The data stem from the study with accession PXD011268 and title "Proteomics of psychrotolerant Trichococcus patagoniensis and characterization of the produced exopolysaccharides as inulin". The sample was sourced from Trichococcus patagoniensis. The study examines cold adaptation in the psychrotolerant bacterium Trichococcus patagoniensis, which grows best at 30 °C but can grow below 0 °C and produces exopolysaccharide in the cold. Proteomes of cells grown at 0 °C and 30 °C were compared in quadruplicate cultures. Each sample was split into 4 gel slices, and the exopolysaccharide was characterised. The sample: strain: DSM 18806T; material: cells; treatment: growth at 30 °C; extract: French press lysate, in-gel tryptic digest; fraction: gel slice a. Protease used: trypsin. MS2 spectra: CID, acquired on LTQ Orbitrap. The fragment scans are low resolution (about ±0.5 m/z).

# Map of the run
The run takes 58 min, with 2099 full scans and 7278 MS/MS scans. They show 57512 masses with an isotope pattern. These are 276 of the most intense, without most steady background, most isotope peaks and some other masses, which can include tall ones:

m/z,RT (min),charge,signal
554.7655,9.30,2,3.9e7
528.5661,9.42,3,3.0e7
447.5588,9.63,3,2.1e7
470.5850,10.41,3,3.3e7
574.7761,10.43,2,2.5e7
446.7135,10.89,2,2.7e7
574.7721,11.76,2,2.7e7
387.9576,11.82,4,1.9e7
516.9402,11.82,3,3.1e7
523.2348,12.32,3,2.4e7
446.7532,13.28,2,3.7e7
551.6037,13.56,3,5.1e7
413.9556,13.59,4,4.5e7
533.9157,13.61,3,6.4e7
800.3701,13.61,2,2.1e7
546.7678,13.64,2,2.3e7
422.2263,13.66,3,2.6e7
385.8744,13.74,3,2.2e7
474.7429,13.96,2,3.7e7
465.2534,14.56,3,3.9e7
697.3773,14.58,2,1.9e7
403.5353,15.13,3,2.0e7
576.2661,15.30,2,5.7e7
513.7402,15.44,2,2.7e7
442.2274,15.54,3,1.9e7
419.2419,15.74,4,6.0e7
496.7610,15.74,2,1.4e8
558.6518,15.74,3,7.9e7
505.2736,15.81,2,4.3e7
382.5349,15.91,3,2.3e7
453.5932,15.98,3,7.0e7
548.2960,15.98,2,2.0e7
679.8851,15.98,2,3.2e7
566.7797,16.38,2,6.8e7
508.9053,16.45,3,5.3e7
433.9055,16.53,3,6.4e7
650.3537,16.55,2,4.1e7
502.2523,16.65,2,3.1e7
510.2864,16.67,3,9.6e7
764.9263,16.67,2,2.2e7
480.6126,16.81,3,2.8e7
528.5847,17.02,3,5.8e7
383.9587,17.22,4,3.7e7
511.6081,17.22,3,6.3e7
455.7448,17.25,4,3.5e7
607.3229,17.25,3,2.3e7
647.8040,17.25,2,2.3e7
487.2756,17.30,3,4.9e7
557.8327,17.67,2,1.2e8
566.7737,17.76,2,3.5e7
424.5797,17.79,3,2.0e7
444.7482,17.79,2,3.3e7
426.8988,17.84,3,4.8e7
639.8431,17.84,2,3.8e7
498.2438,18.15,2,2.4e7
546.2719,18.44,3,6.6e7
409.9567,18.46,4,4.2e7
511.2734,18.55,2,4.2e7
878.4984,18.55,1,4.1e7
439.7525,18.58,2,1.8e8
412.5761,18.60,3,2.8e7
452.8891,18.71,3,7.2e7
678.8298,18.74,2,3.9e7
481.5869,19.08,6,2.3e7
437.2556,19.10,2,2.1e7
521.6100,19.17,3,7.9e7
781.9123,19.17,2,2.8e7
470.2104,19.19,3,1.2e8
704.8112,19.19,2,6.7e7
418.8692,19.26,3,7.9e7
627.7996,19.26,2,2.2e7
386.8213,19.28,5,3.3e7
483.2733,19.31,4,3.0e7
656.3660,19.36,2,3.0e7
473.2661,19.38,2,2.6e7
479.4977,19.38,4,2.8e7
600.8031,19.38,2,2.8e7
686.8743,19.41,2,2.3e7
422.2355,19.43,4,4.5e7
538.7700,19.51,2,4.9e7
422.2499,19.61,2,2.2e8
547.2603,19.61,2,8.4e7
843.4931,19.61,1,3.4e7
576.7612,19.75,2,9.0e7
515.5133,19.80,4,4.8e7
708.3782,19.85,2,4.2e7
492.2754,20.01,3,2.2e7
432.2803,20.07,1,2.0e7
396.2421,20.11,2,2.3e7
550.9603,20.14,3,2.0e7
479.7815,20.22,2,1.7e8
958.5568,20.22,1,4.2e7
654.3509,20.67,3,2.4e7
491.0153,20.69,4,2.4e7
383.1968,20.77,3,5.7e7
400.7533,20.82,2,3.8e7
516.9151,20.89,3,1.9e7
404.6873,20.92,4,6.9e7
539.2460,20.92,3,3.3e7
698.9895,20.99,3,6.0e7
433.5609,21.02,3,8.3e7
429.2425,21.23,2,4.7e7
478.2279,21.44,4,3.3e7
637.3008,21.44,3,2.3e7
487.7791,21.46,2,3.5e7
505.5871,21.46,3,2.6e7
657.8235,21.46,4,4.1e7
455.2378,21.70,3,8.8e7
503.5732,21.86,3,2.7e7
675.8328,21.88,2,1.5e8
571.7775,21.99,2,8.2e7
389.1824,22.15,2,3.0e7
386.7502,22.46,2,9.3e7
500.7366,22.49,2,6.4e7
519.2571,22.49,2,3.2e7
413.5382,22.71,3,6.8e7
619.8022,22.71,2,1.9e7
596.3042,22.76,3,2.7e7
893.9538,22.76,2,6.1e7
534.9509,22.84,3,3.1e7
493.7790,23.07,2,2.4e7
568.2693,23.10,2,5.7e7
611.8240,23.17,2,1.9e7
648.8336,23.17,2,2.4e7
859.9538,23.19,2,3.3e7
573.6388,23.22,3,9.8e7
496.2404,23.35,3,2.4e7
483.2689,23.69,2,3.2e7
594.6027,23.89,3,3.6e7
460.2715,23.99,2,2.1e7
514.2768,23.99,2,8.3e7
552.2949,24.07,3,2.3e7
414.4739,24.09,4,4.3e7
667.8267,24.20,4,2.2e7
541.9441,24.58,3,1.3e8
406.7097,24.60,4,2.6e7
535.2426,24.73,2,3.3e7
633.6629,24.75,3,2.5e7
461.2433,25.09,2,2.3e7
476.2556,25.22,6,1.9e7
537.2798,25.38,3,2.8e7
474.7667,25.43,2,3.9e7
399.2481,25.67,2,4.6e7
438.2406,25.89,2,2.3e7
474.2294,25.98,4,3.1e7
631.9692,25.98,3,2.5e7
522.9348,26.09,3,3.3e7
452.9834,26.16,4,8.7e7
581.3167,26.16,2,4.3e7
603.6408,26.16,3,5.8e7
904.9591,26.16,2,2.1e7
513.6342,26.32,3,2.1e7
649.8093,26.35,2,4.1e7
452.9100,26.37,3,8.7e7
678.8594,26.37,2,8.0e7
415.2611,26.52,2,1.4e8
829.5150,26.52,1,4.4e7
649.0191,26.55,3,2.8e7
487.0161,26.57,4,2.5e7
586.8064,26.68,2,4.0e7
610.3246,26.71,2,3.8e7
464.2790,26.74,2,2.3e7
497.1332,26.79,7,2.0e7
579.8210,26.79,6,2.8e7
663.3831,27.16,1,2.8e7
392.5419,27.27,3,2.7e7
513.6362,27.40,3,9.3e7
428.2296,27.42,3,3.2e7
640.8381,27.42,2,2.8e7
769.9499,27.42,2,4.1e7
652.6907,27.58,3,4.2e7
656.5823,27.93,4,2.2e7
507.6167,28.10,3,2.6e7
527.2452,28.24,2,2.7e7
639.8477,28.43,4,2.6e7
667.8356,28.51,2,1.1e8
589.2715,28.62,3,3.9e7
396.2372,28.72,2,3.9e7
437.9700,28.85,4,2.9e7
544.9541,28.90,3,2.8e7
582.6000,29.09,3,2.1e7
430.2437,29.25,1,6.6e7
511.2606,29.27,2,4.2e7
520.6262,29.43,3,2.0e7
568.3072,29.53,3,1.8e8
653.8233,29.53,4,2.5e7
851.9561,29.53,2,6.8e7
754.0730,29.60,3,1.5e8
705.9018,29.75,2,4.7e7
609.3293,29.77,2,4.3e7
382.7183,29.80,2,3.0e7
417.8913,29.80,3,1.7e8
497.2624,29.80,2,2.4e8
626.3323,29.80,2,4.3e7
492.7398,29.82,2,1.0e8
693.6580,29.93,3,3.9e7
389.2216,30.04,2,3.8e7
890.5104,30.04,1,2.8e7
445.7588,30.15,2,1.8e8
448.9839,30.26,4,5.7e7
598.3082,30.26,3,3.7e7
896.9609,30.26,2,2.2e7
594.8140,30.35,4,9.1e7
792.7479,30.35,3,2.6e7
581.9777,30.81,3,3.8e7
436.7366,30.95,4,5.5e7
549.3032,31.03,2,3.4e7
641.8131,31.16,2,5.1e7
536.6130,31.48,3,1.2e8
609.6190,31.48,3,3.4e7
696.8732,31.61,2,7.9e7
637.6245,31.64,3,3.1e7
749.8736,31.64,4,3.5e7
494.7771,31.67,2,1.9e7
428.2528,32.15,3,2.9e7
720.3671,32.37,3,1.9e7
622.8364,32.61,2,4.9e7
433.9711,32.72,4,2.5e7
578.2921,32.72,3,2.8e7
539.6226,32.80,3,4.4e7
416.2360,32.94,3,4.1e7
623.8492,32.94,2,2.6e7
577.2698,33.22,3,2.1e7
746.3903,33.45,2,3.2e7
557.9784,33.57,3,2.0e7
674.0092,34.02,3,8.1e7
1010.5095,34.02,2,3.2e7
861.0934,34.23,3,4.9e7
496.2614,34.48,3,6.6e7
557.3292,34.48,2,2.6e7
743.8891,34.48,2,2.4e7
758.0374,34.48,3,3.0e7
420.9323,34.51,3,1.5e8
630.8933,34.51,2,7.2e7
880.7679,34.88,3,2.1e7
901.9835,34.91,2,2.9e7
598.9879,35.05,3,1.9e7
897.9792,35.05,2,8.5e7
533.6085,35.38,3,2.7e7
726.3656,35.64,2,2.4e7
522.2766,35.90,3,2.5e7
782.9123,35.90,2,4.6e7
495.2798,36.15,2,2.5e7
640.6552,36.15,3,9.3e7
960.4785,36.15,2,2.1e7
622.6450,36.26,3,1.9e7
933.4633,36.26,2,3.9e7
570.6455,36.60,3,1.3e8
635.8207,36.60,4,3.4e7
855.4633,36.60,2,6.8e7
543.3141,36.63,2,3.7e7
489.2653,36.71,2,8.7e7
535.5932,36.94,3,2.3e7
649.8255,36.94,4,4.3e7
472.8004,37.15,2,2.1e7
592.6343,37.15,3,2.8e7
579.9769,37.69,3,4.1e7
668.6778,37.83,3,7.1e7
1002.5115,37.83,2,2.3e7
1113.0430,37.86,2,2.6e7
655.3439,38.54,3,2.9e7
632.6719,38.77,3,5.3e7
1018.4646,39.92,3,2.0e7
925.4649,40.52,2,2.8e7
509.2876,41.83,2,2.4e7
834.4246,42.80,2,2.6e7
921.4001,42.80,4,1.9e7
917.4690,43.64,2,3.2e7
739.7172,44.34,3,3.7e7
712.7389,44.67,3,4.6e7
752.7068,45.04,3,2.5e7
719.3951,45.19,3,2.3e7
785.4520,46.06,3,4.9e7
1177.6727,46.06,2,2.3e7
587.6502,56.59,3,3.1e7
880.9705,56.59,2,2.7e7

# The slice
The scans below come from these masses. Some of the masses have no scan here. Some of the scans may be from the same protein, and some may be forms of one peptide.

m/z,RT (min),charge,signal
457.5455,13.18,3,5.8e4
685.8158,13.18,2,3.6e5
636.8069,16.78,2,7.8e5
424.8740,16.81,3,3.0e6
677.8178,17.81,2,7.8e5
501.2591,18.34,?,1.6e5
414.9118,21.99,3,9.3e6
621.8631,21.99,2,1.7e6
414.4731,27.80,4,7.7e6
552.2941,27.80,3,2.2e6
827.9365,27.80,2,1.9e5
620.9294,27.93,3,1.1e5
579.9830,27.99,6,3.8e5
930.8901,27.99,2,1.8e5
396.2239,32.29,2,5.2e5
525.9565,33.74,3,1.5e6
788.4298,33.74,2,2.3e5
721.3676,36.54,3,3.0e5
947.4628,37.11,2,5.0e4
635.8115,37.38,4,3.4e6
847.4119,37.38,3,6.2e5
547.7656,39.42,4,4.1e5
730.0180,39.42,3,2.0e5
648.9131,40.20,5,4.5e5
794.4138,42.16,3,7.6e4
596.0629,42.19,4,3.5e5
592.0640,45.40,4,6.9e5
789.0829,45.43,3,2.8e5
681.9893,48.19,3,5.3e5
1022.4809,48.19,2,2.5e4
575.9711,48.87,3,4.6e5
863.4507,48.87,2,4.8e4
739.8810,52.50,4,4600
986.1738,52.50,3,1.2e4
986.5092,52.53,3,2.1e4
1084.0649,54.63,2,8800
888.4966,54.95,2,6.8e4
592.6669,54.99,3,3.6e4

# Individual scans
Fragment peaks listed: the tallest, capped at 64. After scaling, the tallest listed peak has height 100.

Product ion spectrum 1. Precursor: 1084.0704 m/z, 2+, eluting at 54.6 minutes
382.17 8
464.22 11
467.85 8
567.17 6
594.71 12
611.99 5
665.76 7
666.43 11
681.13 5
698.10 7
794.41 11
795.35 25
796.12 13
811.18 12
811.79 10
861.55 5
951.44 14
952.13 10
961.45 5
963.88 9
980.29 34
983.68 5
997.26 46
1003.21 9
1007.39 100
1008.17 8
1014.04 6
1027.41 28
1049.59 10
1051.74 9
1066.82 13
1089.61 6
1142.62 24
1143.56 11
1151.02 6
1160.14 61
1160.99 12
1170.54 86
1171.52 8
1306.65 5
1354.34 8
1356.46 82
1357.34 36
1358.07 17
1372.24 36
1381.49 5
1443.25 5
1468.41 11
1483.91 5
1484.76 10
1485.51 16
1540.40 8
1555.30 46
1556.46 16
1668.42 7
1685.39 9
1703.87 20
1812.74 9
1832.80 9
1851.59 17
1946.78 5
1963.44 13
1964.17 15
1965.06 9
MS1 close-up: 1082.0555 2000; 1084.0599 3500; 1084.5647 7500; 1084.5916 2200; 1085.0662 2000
Ions assigned: 464.22 y4 | 698.10 y6 | 795.35 y7 | 1007.39 y9 | 1170.54 y10 | 1356.46 y11 | 1484.76 y12 | 1555.30 y13 | 1812.74 y16 | 963.88 y17^2 | 611.99 b6 | 811.18 b8 | 997.26 b9 | 1372.24 b12 | 1540.40 b14 | 1703.87 b15 | 681.13 y6-NH3 | 666.43 b7-NH3 | 794.41 b8-NH3 | 980.29 b9-NH3 | 1142.62 b10-H2O | 1354.34 b12-H2O | 1832.80 b16-H2O | 1946.78 b17-NH3 | 1143.56 b10-H2O+i | 1171.52 y10+i | 1357.34 y11+i | 1556.46 y13+i
Assignment: QILSGIAQWYPDPAYFIGK
Reliability: firm, 99%
Could also be: -
From: Methionine--tRNA ligase (metG, A0A2T5IPC9)

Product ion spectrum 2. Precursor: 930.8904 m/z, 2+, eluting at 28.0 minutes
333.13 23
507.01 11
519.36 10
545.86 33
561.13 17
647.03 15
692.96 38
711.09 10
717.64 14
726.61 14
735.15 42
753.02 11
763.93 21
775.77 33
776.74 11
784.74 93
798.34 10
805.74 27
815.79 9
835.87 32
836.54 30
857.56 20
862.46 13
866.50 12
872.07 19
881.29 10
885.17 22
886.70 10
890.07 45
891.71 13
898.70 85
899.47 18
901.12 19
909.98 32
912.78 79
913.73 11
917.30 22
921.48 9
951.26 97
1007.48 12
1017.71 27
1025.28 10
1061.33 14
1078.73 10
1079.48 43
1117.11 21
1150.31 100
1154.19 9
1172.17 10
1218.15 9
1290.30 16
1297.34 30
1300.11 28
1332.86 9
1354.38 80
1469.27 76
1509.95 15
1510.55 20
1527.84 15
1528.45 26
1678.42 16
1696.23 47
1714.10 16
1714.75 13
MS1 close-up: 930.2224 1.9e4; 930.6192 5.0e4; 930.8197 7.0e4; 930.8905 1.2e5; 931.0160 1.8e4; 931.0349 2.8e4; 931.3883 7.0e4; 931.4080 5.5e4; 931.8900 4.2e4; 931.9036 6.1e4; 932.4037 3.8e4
Ions assigned: 333.13 y2 | 561.13 y4 | 951.26 y7 | 1079.48 y8 | 1150.31 y9 | 1297.34 y10 | 1354.38 y11 | 1469.27 y12 | 735.15 y12^2 | 784.74 y13^2 | 866.50 y14^2 | 507.01 b4 | 711.09 b6 | 909.98 b8 | 1025.28 b9 | 1172.17 b10 | 1300.11 b11 | 1528.45 b13 | 1061.33 y8-H2O | 692.96 b6-H2O | 1154.19 b10-H2O
Assignment: EYVDGM[Oxidation]AQDM[Oxidation]QDLWK
Reliability: firm, 99%
Could also be: -
From: Methionine--tRNA ligase (metG, A0A2T5IPC9)

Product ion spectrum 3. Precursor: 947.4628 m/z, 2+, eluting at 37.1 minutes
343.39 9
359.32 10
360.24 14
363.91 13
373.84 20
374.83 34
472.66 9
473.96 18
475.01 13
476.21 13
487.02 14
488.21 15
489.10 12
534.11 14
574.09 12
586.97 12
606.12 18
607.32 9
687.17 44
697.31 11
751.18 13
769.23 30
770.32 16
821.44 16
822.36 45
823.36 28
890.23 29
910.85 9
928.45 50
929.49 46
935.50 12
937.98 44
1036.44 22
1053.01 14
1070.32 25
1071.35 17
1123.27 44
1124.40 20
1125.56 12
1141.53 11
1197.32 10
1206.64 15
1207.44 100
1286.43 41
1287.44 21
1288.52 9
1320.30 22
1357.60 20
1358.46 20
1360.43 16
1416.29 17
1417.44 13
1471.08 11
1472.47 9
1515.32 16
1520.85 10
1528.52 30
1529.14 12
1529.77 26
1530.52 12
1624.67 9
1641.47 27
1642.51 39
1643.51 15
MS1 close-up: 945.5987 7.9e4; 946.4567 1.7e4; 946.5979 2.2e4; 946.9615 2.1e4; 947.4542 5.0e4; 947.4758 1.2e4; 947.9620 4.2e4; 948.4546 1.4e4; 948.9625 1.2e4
Ions assigned: 751.18 y6 | 822.36 y7 | 935.50 y8 | 1036.44 y9 | 1123.27 y10 | 1286.43 y11 | 1357.60 y12 | 1472.47 y13 | 1642.51 y15 | 1624.67 y15-H2O | 937.98 p-H2O^2 | 823.36 y7+i | 1124.40 y10+i | 1287.44 y11+i | 1358.46 y12+i | 1643.51 y15+i
Assignment: LHIGN[Deamidated]AYSTIAC[Carbamidomethyl]DVMAR with an M+1 precursor
Reliability: fair, 70%
Could also be: LHIGNAYSTIAC[Carbamidomethyl]DVMAR with an M+2 precursor (speculative, 20%)
Either deamidation, or the instrument picked a heavier isotope.
From: Methionine--tRNA ligase (metG, A0A2T5IPC9)

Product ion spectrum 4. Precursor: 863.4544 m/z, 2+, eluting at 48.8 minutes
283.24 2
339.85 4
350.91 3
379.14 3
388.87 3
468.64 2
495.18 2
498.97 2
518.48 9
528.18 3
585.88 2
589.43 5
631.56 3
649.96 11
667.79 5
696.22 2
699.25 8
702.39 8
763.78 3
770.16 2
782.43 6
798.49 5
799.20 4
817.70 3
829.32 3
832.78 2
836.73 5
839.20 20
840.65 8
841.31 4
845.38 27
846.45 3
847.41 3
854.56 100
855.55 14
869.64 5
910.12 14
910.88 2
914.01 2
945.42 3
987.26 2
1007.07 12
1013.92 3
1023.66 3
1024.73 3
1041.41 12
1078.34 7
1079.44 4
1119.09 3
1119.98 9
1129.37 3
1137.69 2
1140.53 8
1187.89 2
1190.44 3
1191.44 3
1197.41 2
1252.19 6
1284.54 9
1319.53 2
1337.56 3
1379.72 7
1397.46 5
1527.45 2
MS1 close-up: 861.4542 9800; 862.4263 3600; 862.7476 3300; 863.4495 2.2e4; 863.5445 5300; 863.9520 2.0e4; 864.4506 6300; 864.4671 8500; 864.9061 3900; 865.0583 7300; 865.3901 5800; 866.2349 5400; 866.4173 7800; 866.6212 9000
Ions assigned: 518.48 y4 | 702.39 y6 | 839.20 y7 | 910.12 y8 | 1041.41 y9 | 1140.53 y10 | 1284.54 y12 | 699.25 y13^2 | 763.78 y14^2 | 1337.56 b13 | 1379.72 y13-H2O | 1190.44 b12-H2O | 1319.53 b13-H2O | 854.56 p-H2O^2
Assignment: QAELGSVMAHLAETLR
Reliability: firm, 99%
Could also be: -
From: Methionine--tRNA ligase (metG, A0A2T5IPC9)

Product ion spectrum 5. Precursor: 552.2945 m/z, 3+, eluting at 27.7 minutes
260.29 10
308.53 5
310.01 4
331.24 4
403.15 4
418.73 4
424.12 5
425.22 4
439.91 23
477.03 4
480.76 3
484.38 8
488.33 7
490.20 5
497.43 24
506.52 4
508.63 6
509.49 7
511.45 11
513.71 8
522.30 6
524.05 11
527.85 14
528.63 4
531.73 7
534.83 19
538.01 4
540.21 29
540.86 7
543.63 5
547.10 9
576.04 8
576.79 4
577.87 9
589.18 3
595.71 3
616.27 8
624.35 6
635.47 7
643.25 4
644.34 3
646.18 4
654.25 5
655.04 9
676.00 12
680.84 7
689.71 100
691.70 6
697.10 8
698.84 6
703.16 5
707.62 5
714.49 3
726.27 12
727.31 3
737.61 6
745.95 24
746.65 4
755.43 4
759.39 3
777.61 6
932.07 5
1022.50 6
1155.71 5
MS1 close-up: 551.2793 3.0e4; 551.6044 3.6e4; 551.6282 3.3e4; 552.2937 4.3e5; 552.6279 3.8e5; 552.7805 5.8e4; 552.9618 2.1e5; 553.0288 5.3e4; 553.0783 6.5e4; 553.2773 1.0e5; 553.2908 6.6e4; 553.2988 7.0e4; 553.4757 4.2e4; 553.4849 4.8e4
Ions assigned: 260.29 y2 | 488.33 y4 | 616.27 y5 | 439.91 y7^2 | 497.43 y8^2 | 707.62 y11^2 | 759.39 b6-H2O | 511.45 b8-H2O^2 | 745.95 b12-H2O^2 | 689.71 b11-H2O^2 or b11-NH3^2
Assignment: QIKYEDFDKVELK
Reliability: firm, 99%
Could also be: -
From: Methionine--tRNA ligase (metG, A0A2T5IPC9)

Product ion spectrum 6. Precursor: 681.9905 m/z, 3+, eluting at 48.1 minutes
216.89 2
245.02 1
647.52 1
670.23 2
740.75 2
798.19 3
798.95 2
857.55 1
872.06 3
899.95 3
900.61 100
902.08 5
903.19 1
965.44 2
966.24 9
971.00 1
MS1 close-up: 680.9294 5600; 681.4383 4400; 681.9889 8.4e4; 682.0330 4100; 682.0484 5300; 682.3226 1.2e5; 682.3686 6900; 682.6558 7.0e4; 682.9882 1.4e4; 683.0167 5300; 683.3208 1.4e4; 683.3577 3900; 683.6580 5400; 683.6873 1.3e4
Ions assigned: 798.19 y14^2 | 872.06 y15^2 | 900.61 y16^2 | 966.24 y17^2
Assignment: LMGFDVFYLTGSDEHGQK
Reliability: good, 90%
Could also be: -
From: Methionine--tRNA ligase (metG, A0A2T5IPC9)

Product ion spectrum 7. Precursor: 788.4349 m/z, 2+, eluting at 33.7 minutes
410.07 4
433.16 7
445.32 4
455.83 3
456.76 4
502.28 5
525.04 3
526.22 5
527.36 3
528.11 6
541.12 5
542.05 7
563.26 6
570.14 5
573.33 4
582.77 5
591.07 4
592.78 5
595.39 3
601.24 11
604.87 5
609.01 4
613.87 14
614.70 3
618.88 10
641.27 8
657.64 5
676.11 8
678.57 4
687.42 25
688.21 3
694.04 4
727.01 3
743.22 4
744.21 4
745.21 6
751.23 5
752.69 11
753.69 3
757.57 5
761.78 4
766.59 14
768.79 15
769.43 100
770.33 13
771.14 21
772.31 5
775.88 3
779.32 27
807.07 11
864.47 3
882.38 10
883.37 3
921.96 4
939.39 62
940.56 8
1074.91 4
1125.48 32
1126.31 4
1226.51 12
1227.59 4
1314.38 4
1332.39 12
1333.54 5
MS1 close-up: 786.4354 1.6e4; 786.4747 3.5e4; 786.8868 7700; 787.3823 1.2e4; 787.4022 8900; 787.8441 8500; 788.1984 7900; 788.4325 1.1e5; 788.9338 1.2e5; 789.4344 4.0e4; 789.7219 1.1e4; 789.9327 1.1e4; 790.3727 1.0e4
Ions assigned: 573.33 y5 | 769.43 y7 | 882.38 y8 | 939.39 y9 | 1125.48 y10 | 563.26 y10^2 | 1226.51 y11 | 613.87 y11^2 | 687.42 y12^2 | 751.23 y7-H2O | 864.47 y8-H2O | 676.11 b6-H2O | 779.32 p-H2O^2 | 770.33 y7+i | 883.37 y8+i | 940.56 y9+i | 1126.31 y10+i | 1227.59 y11+i
Assignment: TTFTWGIPVKSNPK
Reliability: firm, 99%
Could also be: -
From: Methionine--tRNA ligase (metG, A0A2T5IPC9)

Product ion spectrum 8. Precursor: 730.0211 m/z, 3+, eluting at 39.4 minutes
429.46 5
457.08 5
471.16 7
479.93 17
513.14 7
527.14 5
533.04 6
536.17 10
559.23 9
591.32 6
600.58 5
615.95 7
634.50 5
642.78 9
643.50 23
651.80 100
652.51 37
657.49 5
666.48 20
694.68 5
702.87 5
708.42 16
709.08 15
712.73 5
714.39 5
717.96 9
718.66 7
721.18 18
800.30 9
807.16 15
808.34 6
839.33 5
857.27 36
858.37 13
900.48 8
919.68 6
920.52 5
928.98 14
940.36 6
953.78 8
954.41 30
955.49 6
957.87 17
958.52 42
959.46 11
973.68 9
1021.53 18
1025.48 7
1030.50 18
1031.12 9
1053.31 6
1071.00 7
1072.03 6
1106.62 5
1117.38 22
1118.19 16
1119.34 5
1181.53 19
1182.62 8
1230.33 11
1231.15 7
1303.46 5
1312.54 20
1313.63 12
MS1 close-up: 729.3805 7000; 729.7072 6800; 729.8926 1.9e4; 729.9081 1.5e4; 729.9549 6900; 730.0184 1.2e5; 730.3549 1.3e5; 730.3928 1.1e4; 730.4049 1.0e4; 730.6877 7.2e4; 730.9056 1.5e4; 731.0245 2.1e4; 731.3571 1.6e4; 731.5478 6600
Ions assigned: 800.30 y7 | 857.27 y8 | 958.52 y9 | 479.93 y9^2 | 536.17 y10^2 | 900.48 y16^2 | 973.68 y17^2 | 1030.50 y18^2 | 708.42 b6 | 807.16 b7 | 954.41 b8 | 1117.38 b9 | 559.23 b9^2 | 1230.33 b10 | 615.95 b10^2 | 666.48 b11^2 | 694.68 b12^2 | 928.98 b16^2 | 957.87 b17^2 | 839.33 y8-H2O | 940.36 y9-H2O | 1021.53 b18^2 or y18-H2O^2 | 808.34 b7+i | 858.37 y8+i | 955.49 b8+i | 959.46 y9+i | 1118.19 b9+i | 1231.15 b10+i
Assignment: KLM[Oxidation]GFDVFYLTGSDEHGQK
Reliability: firm, 99%
Could also be: -
From: Methionine--tRNA ligase (metG, A0A2T5IPC9)

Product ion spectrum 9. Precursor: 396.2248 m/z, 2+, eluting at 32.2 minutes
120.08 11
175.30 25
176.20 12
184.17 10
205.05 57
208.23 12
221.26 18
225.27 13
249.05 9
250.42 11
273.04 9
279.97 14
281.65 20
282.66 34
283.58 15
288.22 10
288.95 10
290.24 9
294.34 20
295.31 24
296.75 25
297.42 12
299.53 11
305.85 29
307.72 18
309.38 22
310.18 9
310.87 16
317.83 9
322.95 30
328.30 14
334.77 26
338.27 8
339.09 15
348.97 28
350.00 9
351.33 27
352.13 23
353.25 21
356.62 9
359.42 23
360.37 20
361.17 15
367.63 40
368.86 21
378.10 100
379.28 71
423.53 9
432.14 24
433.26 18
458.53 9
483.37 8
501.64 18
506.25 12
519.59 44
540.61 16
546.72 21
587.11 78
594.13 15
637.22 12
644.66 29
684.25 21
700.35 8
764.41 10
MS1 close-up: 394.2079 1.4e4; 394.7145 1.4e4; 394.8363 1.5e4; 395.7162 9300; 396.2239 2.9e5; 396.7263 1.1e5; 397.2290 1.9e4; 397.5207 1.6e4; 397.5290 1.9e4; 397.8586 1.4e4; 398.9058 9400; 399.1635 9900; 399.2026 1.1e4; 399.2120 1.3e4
Ions assigned: 175.30 y1 | 288.22 y2 | 359.42 y3 | 644.66 y6 | 322.95 y6^2 | 205.05 b2 | 290.24 a3
Assignment: FGLDALR
Reliability: fair, 70%
Could also be: other (speculative, 30%)
From: Methionine--tRNA ligase (metG, A0A2T5IPC9), if the peptide is right

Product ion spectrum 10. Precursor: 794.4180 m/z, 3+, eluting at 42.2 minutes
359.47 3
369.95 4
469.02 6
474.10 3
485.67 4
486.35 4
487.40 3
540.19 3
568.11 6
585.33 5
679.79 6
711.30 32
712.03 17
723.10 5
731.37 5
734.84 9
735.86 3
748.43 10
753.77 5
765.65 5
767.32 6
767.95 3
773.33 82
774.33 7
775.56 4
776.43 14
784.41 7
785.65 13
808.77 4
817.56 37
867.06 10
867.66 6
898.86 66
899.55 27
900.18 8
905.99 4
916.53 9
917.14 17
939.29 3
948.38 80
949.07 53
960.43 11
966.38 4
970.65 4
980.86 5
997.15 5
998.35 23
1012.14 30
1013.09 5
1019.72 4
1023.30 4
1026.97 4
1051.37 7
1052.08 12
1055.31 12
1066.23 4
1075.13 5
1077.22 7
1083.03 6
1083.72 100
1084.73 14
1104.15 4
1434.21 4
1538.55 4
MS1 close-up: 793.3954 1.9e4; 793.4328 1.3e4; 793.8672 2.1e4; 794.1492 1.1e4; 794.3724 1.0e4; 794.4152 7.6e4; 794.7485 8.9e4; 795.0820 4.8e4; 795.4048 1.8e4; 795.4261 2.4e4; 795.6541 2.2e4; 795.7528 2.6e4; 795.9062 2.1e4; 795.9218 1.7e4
Ions assigned: 711.30 y12^2 | 817.56 y14^2 | 898.86 y15^2 | 948.38 y16^2 | 998.35 y17^2 | 1055.31 y18^2 | 1083.72 y19^2 | 486.35 b5 | 585.33 b6 | 748.43 b7 | 960.43 b9 | 1012.14 b18^2 | 1104.15 b20^2 | 773.33 y7-H2O | 731.37 b7-NH3 | 774.33 y7-H2O+i
Assignment: SKGNVVYPDM[Oxidation]LVDRFGLDALR
Reliability: firm, 99%
Could also be: -
From: Methionine--tRNA ligase (metG, A0A2T5IPC9)

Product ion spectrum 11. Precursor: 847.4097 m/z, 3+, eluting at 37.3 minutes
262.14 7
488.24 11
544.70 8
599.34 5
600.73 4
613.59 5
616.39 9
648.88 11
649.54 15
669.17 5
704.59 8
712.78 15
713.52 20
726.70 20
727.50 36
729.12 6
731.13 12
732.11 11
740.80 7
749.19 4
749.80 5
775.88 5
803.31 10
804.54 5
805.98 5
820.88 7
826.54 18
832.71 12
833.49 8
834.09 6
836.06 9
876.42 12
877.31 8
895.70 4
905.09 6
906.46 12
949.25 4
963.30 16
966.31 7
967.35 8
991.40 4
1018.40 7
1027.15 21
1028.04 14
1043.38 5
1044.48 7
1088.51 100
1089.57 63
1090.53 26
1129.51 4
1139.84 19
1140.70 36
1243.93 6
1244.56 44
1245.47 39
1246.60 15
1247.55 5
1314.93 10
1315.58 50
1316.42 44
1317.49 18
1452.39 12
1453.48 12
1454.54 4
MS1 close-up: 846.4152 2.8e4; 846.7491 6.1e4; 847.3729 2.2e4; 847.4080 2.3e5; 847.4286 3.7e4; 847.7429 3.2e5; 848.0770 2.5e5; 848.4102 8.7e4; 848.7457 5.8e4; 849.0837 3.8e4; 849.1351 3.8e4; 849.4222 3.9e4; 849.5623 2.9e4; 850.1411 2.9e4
Ions assigned: 262.14 y2 | 488.24 y4 | 616.39 y5 | 876.42 y7 | 991.40 y8 | 1088.51 y9 | 544.70 y9^2 | 648.88 y11^2 | 905.09 y15^2 | 731.13 y18^3 | 803.31 b7 | 966.31 b8 | 1129.51 b9 | 1244.56 b10 | 1315.58 b11 | 726.70 b12^2 | 832.71 b14^2 | 906.46 b15^2 | 963.30 b16^2 | 1027.15 b17^2 | 1139.84 b19^2 | 599.34 y5-NH3 | 877.31 y7+i | 1089.57 y9+i | 1245.47 b10+i | 1316.42 b11+i
Assignment: YADRLLAYYDAHPDFIQPESR
Reliability: firm, 99%
Could also be: -
From: Methionine--tRNA ligase (metG, A0A2T5IPC9)

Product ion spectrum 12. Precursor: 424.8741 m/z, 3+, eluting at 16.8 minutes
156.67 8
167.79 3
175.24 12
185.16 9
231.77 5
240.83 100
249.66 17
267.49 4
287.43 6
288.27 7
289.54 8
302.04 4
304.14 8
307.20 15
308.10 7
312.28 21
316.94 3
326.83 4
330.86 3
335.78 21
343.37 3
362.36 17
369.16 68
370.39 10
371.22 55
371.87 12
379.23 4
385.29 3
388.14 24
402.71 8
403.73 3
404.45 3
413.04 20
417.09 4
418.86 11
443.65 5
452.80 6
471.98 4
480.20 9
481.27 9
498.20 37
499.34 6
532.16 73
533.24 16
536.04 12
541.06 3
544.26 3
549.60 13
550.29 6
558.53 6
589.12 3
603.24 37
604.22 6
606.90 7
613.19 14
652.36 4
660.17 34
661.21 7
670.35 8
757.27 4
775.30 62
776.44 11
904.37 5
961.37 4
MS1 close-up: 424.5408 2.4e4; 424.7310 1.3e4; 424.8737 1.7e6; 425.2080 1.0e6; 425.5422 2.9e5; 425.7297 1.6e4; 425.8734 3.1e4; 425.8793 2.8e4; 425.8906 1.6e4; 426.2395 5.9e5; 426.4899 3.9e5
Ions assigned: 175.24 y1 | 312.28 y2 | 156.67 y2^2 | 369.16 y3 | 185.16 y3^2 | 498.20 y4 | 249.66 y4^2 | 613.19 y5 | 307.20 y5^2 | 670.35 y6 | 335.78 y6^2 | 371.22 y7^2 | 304.14 b2 | 532.16 b4 | 603.24 b5 | 302.04 b5^2 | 660.17 b6 | 775.30 b7 | 388.14 b7^2 | 904.37 b8 | 452.80 b8^2 | 961.37 b9 | 481.27 b9^2 | 549.60 b10^2 | 480.20 y4-H2O | 757.27 b7-H2O | 418.86 p-H2O^3 | 499.34 y4+i | 533.24 b4+i | 604.22 b5+i | 661.21 b6+i | 776.44 b7+i
Assignment: FRLDAGDEGHR
Reliability: firm, 99%
Could also be: -
From: Methionine--tRNA ligase (metG, A0A2T5IPC9)

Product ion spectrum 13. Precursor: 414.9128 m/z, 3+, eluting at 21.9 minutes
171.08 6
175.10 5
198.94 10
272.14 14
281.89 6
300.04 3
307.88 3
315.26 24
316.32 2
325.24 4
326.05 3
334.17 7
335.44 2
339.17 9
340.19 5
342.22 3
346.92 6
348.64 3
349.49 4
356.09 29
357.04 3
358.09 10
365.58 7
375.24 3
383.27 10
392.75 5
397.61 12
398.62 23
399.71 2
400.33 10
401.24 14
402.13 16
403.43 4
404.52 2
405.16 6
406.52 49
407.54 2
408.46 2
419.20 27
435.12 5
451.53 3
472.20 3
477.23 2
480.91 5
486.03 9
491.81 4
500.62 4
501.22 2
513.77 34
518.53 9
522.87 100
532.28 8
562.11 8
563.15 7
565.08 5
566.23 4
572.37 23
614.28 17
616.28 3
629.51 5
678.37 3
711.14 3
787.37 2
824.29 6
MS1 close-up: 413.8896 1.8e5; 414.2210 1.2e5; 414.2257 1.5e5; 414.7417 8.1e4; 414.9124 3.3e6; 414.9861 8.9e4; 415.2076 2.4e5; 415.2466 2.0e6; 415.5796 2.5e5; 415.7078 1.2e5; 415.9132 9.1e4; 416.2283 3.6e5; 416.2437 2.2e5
Ions assigned: 175.10 y1 | 272.14 y2 | 419.20 y3 | 532.28 y4 | 315.26 y5^2 | 787.37 y7 | 522.87 y9^2 | 572.37 y10^2 | 614.28 b6 | 356.09 b7^2 | 401.24 y3-H2O | 402.13 y3-NH3 | 513.77 y9-H2O^2 | 171.08 a2
Assignment: VVEKGTPIFPR
Reliability: firm, 99%
Could also be: -
From: Methionine--tRNA ligase (metG, A0A2T5IPC9)

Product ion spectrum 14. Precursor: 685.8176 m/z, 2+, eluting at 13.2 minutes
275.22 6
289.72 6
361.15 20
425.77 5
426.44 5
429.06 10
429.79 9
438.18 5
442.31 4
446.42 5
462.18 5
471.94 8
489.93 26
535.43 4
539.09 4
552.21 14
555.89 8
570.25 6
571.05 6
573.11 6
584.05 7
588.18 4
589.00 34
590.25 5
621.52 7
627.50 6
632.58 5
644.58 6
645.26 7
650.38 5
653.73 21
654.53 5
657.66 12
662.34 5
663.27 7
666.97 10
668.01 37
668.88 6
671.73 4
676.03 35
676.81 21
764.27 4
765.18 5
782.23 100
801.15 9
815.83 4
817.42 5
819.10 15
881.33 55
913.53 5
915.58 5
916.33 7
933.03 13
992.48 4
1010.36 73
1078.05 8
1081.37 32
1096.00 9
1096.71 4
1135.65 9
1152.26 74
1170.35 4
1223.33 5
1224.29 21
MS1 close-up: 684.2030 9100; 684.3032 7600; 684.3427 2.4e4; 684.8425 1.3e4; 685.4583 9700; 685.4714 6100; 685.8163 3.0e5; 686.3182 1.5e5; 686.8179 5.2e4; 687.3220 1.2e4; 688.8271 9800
Ions assigned: 438.18 y3 | 552.21 y4 | 782.23 y6 | 881.33 y7 | 1010.36 y8 | 1081.37 y9 | 1152.26 y10 | 289.72 b3 | 361.15 b4 | 489.93 b5 | 589.00 b6 | 819.10 b8 | 933.03 b9 | 1096.00 b10 | 1224.29 b11 | 764.27 y6-H2O | 765.18 y6-NH3 | 471.94 b5-H2O | 571.05 b6-H2O | 801.15 b8-H2O | 1078.05 b10-H2O
Assignment: AM[Oxidation]AAEVTENYQK
Reliability: firm, 99%
Could also be: -
From: Methionine--tRNA ligase (metG, A0A2T5IPC9)

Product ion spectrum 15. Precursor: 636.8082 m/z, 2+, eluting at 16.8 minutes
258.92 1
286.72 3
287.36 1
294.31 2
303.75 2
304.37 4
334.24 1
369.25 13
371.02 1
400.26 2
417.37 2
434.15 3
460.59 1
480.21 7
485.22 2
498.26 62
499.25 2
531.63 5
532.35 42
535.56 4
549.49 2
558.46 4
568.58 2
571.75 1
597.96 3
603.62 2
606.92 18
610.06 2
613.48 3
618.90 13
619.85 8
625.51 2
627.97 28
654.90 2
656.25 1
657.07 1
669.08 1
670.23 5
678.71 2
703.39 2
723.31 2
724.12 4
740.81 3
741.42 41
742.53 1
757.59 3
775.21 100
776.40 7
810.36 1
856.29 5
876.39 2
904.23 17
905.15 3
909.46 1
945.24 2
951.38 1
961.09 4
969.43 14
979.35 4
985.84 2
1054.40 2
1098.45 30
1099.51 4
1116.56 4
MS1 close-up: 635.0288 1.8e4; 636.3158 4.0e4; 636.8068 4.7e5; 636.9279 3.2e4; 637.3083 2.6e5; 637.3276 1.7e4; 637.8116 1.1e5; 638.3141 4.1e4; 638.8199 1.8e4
The same neutral mass as scan 12, at another charge and at about the same time. Recurring here: that scan's b4, b7, b8, y3, y4 and y6.
Ions assigned: 369.25 y3 | 498.26 y4 | 670.23 y6 | 741.42 y7 | 856.29 y8 | 969.43 y9 | 532.35 b4 | 775.21 b7 | 904.23 b8 | 1098.45 b10 | 480.21 y4-H2O | 723.31 y7-H2O | 400.26 b3-NH3 | 876.39 a8 | 627.97 p-H2O^2 | 499.25 y4+i | 742.53 y7+i | 776.40 b7+i | 905.15 b8+i | 1099.51 b10+i
Assignment: FRLDAGDEGHR
Reliability: firm, 99%
Could also be: -
From: Methionine--tRNA ligase (metG, A0A2T5IPC9)

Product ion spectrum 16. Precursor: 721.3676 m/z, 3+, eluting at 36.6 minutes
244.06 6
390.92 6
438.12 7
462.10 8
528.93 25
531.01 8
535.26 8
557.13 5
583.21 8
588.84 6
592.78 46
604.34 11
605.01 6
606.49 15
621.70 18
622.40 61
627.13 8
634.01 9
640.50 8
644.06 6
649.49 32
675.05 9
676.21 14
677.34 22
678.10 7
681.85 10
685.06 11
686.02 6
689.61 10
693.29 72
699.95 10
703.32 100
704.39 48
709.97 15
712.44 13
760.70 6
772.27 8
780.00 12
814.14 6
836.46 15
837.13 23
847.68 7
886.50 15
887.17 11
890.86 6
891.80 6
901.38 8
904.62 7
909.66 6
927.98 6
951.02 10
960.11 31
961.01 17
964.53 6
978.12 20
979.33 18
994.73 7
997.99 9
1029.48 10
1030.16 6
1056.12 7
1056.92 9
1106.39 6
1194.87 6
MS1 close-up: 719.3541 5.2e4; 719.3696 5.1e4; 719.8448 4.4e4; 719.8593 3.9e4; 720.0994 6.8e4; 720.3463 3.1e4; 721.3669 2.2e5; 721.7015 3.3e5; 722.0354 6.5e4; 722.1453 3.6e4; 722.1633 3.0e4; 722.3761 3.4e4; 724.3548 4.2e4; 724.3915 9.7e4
Ions assigned: 528.93 y10^2 | 592.78 y11^2 | 649.49 y12^2 | 780.00 y14^2 | 837.13 y15^2 | 886.50 y16^2 | 960.11 y17^2 | 604.34 b5 | 1106.39 b9 | 901.38 b16^2 | 994.73 b18^2 | 640.50 y17^3 or y12-H2O^2 | 951.02 b17^2 or y17-H2O^2
Assignment: NEM[Oxidation]VNNFIKPGLEDLAVSR
Reliability: firm, 99%
Could also be: -
From: Methionine--tRNA ligase (metG, A0A2T5IPC9)

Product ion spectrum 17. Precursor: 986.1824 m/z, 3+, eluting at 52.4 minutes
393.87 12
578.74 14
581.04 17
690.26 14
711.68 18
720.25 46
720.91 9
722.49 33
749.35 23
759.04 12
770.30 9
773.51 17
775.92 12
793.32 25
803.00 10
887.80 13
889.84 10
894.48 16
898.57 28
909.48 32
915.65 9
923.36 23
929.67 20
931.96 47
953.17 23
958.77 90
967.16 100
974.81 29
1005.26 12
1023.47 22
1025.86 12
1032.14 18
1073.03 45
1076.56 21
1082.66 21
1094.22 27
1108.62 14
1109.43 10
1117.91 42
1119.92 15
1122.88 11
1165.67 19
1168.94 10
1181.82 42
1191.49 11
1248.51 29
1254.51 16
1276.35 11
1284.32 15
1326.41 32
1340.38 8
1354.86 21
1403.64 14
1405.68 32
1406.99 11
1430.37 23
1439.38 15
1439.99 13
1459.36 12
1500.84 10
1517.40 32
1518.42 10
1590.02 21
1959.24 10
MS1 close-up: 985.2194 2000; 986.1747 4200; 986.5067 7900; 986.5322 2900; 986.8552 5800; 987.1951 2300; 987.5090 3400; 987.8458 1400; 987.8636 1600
Ions assigned: 722.49 y6 | 793.32 y7 | 894.48 y8 | 1023.47 y9 | 1094.22 y10 | 1165.67 y11 | 1517.40 y15 | 929.67 y19^2 | 1326.41 b12 | 720.25 b13^2 | 931.96 b18^2 | 967.16 b19^2 | 1032.14 b20^2 | 1082.66 b21^2 | 1117.91 b22^2 | 1191.49 b23^2 | 1284.32 b25^2 | 1405.68 b27^2 | 1005.26 y9-H2O | 770.30 b7-H2O | 958.77 b19-H2O^2 or b19-NH3^2 | 1518.42 y15+i
Assignment: TIAM[Oxidation]INKYFGGNIPAALAAETAFDAELK
Reliability: good, 90%
Could also be: -
From: Methionine--tRNA ligase (metG, A0A2T5IPC9)

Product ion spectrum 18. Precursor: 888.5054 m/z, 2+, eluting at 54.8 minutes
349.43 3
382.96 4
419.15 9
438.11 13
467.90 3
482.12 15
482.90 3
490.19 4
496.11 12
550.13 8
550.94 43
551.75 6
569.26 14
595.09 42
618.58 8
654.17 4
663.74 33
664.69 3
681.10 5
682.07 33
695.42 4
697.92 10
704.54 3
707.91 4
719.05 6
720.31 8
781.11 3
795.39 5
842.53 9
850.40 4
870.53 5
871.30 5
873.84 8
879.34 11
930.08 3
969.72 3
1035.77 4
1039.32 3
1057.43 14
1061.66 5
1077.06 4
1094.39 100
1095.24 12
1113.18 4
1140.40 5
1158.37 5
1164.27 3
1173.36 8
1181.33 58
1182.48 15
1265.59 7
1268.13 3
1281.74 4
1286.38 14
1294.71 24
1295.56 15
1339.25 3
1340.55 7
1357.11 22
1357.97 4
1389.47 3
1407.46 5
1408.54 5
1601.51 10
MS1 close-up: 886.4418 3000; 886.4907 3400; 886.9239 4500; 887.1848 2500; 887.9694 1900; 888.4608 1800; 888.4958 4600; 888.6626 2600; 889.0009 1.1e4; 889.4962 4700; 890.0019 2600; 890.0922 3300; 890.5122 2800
Ions assigned: 419.15 y3 | 490.19 y4 | 719.05 y6 | 850.40 y7 | 1094.39 y9 | 1181.33 y10 | 1294.71 y11 | 1407.46 y12 | 482.12 b5 | 595.09 b6 | 682.07 b7 | 1057.43 b10 | 1158.37 b11 | 1286.38 b12 | 1601.51 b15 | 1164.27 y10-NH3 | 1389.47 y12-H2O | 1039.32 b10-H2O | 1140.40 b11-H2O | 1340.55 b13-NH3 | 654.17 a7 | 879.34 p-H2O^2 | 1095.24 y9+i | 1182.48 y10+i | 1295.56 y11+i | 1408.54 y12+i
Assignment: VVGILLSPFMTQAPFR
Reliability: firm, 99%
Could also be: -
From: Methionine--tRNA ligase (metG, A0A2T5IPC9)

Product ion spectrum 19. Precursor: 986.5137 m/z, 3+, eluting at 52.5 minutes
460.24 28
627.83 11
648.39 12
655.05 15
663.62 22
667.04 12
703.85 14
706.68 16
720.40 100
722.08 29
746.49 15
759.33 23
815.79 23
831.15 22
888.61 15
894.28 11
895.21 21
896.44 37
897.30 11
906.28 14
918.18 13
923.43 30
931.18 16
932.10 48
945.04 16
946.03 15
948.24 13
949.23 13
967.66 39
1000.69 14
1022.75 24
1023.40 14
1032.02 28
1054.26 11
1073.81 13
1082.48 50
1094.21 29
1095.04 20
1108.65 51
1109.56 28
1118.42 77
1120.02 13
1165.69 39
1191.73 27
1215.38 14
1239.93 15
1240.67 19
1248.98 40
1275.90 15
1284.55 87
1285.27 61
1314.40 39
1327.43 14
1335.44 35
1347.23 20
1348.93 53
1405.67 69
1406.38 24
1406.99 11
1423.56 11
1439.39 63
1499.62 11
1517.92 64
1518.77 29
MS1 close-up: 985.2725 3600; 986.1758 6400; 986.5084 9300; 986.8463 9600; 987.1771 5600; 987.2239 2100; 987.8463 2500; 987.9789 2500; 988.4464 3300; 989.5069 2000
Ions assigned: 460.24 y4 | 722.08 y6 | 894.28 y8 | 1023.40 y9 | 1094.21 y10 | 1165.69 y11 | 759.33 y15^2 | 815.79 y16^2 | 663.62 b12^2 | 1439.39 b13 | 720.40 b13^2 | 896.44 b17^2 | 932.10 b18^2 | 967.66 b19^2 | 1032.02 b20^2 | 1082.48 b21^2 | 1118.42 b22^2 | 1191.73 b23^2 | 1248.98 b24^2 | 1284.55 b25^2 | 1348.93 b26^2 | 1405.67 b27^2 | 1239.93 b24-H2O^2 | 1095.04 y10+i
Assignment: TIAM[Oxidation]INKYFGGNIPAALAAETAFDAELK with an M+1 precursor
Reliability: good, 90%
Could also be: -
From: Methionine--tRNA ligase (metG, A0A2T5IPC9)

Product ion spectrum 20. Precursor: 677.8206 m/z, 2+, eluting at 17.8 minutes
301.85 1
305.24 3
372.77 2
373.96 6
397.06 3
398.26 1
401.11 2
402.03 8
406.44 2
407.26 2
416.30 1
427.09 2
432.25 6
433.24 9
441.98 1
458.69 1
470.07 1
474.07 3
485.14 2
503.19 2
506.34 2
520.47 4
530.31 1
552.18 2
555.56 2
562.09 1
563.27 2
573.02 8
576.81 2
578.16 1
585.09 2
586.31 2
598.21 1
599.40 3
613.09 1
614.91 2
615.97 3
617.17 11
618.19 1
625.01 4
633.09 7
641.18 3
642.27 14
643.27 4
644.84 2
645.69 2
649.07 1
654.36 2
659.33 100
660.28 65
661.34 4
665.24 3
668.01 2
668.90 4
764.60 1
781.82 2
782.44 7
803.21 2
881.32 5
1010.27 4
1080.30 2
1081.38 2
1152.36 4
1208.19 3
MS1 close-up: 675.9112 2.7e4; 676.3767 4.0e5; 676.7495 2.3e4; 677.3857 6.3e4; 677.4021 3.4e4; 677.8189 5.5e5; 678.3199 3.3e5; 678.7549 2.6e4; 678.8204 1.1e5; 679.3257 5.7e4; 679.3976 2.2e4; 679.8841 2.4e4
Relative to scan 14, this peptide measures about 15.99 Da lighter. Shared peaks include scan 14's y7, y8 and y10. Shifted by that mass: scan 14's b5 to 474.07, b6 to 573.02, b10 to 1080.30, b11 to 1208.19.
Ions assigned: 881.32 y7 | 1010.27 y8 | 1152.36 y10 | 576.81 y10^2 | 642.27 y11^2 | 474.07 b5 | 573.02 b6 | 1080.30 b10 | 1208.19 b11
Assignment: AMAAEVTENYQK
Reliability: firm, 99%
Could also be: -
From: Methionine--tRNA ligase (metG, A0A2T5IPC9)

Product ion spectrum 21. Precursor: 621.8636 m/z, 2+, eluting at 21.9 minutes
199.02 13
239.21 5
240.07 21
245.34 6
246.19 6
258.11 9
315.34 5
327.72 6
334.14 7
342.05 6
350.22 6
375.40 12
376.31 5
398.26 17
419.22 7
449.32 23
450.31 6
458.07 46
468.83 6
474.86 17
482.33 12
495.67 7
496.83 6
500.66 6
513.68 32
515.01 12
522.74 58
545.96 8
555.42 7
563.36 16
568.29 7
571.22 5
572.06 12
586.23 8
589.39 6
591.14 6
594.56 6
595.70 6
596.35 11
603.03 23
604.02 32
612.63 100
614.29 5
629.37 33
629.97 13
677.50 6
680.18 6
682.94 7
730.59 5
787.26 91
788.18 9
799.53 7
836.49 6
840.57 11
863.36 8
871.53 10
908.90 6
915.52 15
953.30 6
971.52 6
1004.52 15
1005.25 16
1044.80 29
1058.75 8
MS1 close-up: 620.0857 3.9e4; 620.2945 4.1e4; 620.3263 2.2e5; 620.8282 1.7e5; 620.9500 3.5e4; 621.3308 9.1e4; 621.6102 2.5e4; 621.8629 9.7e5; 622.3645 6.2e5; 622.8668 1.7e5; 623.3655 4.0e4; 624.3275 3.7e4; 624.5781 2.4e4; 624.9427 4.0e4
Same neutral mass as scan 13, at another charge and at about the same time. The peaks in common include that scan's b6, y3, y5^2, y7 and y9^2.
Ions assigned: 419.22 y3 | 629.37 y5 | 315.34 y5^2 | 730.59 y6 | 787.26 y7 | 915.52 y8 | 458.07 y8^2 | 1044.80 y9 | 522.74 y9^2 | 199.02 b2 | 614.29 b6 | 971.52 b9 | 449.32 y8-H2O^2 | 563.36 y10-H2O^2 | 596.35 b6-H2O | 612.63 p-H2O^2 | 788.18 y7+i
Assignment: VVEKGTPIFPR
Reliability: firm, 99%
Could also be: -
From: Methionine--tRNA ligase (metG, A0A2T5IPC9)

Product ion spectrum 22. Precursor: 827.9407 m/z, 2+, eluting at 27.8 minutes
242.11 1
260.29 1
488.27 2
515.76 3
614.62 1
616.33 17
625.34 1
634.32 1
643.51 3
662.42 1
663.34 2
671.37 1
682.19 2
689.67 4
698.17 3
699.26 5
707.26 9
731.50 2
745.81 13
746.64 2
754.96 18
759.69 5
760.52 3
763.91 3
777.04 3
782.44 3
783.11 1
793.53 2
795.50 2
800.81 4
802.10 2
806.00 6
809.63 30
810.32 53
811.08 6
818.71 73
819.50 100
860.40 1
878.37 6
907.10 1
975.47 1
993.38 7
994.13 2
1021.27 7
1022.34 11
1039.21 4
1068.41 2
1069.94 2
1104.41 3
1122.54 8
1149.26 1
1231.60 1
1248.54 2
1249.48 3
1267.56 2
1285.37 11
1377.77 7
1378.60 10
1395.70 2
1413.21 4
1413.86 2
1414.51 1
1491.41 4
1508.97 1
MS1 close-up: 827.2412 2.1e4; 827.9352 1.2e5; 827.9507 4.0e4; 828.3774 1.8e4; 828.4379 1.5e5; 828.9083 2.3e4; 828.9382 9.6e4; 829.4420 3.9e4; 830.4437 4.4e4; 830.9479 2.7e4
The same neutral mass as scan 5, in a different charge state and at about the same time. The peaks in common include that scan's y4, y5 and y11^2.
Ions assigned: 488.27 y4 | 616.33 y5 | 731.50 y6 | 878.37 y7 | 993.38 y8 | 1122.54 y9 | 1285.37 y10 | 707.26 y11^2 | 763.91 y12^2 | 1039.21 b8 | 1104.41 y9-H2O | 1021.27 b8-H2O | 1022.34 b8-NH3 | 1248.54 b10-H2O | 1249.48 b10-NH3 | 1378.60 b11-NH3 | 745.81 b12-H2O^2 | 754.96 b12^2 or y12-H2O^2 | 818.71 p-H2O^2
Assignment: QIKYEDFDKVELK
Reliability: firm, 99%
Could also be: -
From: Methionine--tRNA ligase (metG, A0A2T5IPC9)

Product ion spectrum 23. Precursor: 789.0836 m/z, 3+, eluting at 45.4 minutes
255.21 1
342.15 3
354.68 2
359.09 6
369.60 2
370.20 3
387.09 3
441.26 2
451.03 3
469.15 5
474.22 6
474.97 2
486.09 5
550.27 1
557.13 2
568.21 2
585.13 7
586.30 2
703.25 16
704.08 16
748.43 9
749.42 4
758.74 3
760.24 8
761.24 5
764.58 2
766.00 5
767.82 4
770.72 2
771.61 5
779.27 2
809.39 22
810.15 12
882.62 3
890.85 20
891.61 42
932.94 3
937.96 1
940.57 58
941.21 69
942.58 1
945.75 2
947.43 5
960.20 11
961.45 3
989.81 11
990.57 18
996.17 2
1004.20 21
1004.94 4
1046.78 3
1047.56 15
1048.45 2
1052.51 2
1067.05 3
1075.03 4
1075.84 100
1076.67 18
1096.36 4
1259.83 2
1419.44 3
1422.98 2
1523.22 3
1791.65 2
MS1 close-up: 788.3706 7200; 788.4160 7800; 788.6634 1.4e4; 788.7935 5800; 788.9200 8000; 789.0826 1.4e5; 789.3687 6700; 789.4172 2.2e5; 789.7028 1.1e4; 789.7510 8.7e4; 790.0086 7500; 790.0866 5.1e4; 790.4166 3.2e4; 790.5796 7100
Compared with scan 10, the neutral mass is about 16.00 Da lighter. Shared peaks include scan 10's b5, b6, b7 and b9. Shifted by that mass, divided by the ion's charge: that scan's b18^2 to 1004.20, y12^2 to 703.25, y14^2 to 809.39, y15^2 to 890.85, y16^2 to 940.57.
Ions assigned: 359.09 y3 | 947.43 y8 | 703.25 y12^2 | 809.39 y14^2 | 890.85 y15^2 | 940.57 y16^2 | 989.81 y17^2 | 1046.78 y18^2 | 1075.84 y19^2 | 387.09 b4 | 486.09 b5 | 585.13 b6 | 748.43 b7 | 960.20 b9 | 1004.20 b18^2 | 342.15 y3-NH3 | 568.21 b6-NH3 | 586.30 b6+i | 749.42 b7+i
Assignment: SKGNVVYPDMLVDRFGLDALR
Reliability: firm, 99%
Could also be: -
From: Methionine--tRNA ligase (metG, A0A2T5IPC9)

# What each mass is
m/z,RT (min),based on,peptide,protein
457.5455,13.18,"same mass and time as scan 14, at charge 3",AM[Oxidation]AAEVTENYQK,metG
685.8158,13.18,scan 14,AM[Oxidation]AAEVTENYQK,metG
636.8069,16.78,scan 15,FRLDAGDEGHR,metG
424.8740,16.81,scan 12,FRLDAGDEGHR,metG
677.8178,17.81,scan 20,AMAAEVTENYQK,metG
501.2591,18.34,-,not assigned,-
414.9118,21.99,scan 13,VVEKGTPIFPR,metG
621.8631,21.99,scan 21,VVEKGTPIFPR,metG
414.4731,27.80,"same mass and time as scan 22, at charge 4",QIKYEDFDKVELK,metG
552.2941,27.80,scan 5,QIKYEDFDKVELK,metG
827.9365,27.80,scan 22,QIKYEDFDKVELK,metG
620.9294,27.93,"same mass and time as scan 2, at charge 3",EYVDGM[Oxidation]AQDM[Oxidation]QDLWK,metG
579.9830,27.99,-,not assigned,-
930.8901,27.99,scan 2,EYVDGM[Oxidation]AQDM[Oxidation]QDLWK,metG
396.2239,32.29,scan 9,FGLDALR (uncertain),"metG, if the peptide is right"
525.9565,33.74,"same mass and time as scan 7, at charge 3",TTFTWGIPVKSNPK,metG
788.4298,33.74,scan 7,TTFTWGIPVKSNPK,metG
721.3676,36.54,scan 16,NEM[Oxidation]VNNFIKPGLEDLAVSR,metG
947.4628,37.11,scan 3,LHIGN[Deamidated]AYSTIAC[Carbamidomethyl]DVMAR with an M+1 precursor (uncertain),metG
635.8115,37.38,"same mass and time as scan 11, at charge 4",YADRLLAYYDAHPDFIQPESR,metG
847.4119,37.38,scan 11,YADRLLAYYDAHPDFIQPESR,metG
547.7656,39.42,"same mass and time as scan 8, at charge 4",KLM[Oxidation]GFDVFYLTGSDEHGQK,metG
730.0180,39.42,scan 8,KLM[Oxidation]GFDVFYLTGSDEHGQK,metG
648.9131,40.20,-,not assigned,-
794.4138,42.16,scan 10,SKGNVVYPDM[Oxidation]LVDRFGLDALR,metG
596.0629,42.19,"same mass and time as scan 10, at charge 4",SKGNVVYPDM[Oxidation]LVDRFGLDALR,metG
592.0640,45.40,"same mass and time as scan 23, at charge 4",SKGNVVYPDMLVDRFGLDALR,metG
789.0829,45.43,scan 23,SKGNVVYPDMLVDRFGLDALR,metG
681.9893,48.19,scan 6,LMGFDVFYLTGSDEHGQK,metG
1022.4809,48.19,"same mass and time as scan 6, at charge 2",LMGFDVFYLTGSDEHGQK,metG
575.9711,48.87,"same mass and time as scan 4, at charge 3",QAELGSVMAHLAETLR,metG
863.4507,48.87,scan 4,QAELGSVMAHLAETLR,metG
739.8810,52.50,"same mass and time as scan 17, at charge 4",TIAM[Oxidation]INKYFGGNIPAALAAETAFDAELK,metG
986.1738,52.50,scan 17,TIAM[Oxidation]INKYFGGNIPAALAAETAFDAELK,metG
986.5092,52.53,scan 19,TIAM[Oxidation]INKYFGGNIPAALAAETAFDAELK with an M+1 precursor,metG
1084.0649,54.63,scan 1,QILSGIAQWYPDPAYFIGK,metG
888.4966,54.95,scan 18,VVGILLSPFMTQAPFR,metG
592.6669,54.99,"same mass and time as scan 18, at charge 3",VVGILLSPFMTQAPFR,metG

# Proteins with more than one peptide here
- Scans 1, 2, 3, 4, 5, 6, 7, 8, 10, 11, 12, 13, 14, 15, 16, 17, 18, 19, 20, 21, 22 and 23: 16 peptides of Methionine--tRNA ligase (metG, A0A2T5IPC9). These scans cover residues 21-37, 40-58, 72-86, 179-199, 201-233, 314-334, 373-412, 452-483, 512-522, 565-577 and 596-625 of its 672 residues. Scan 9 may belong here too.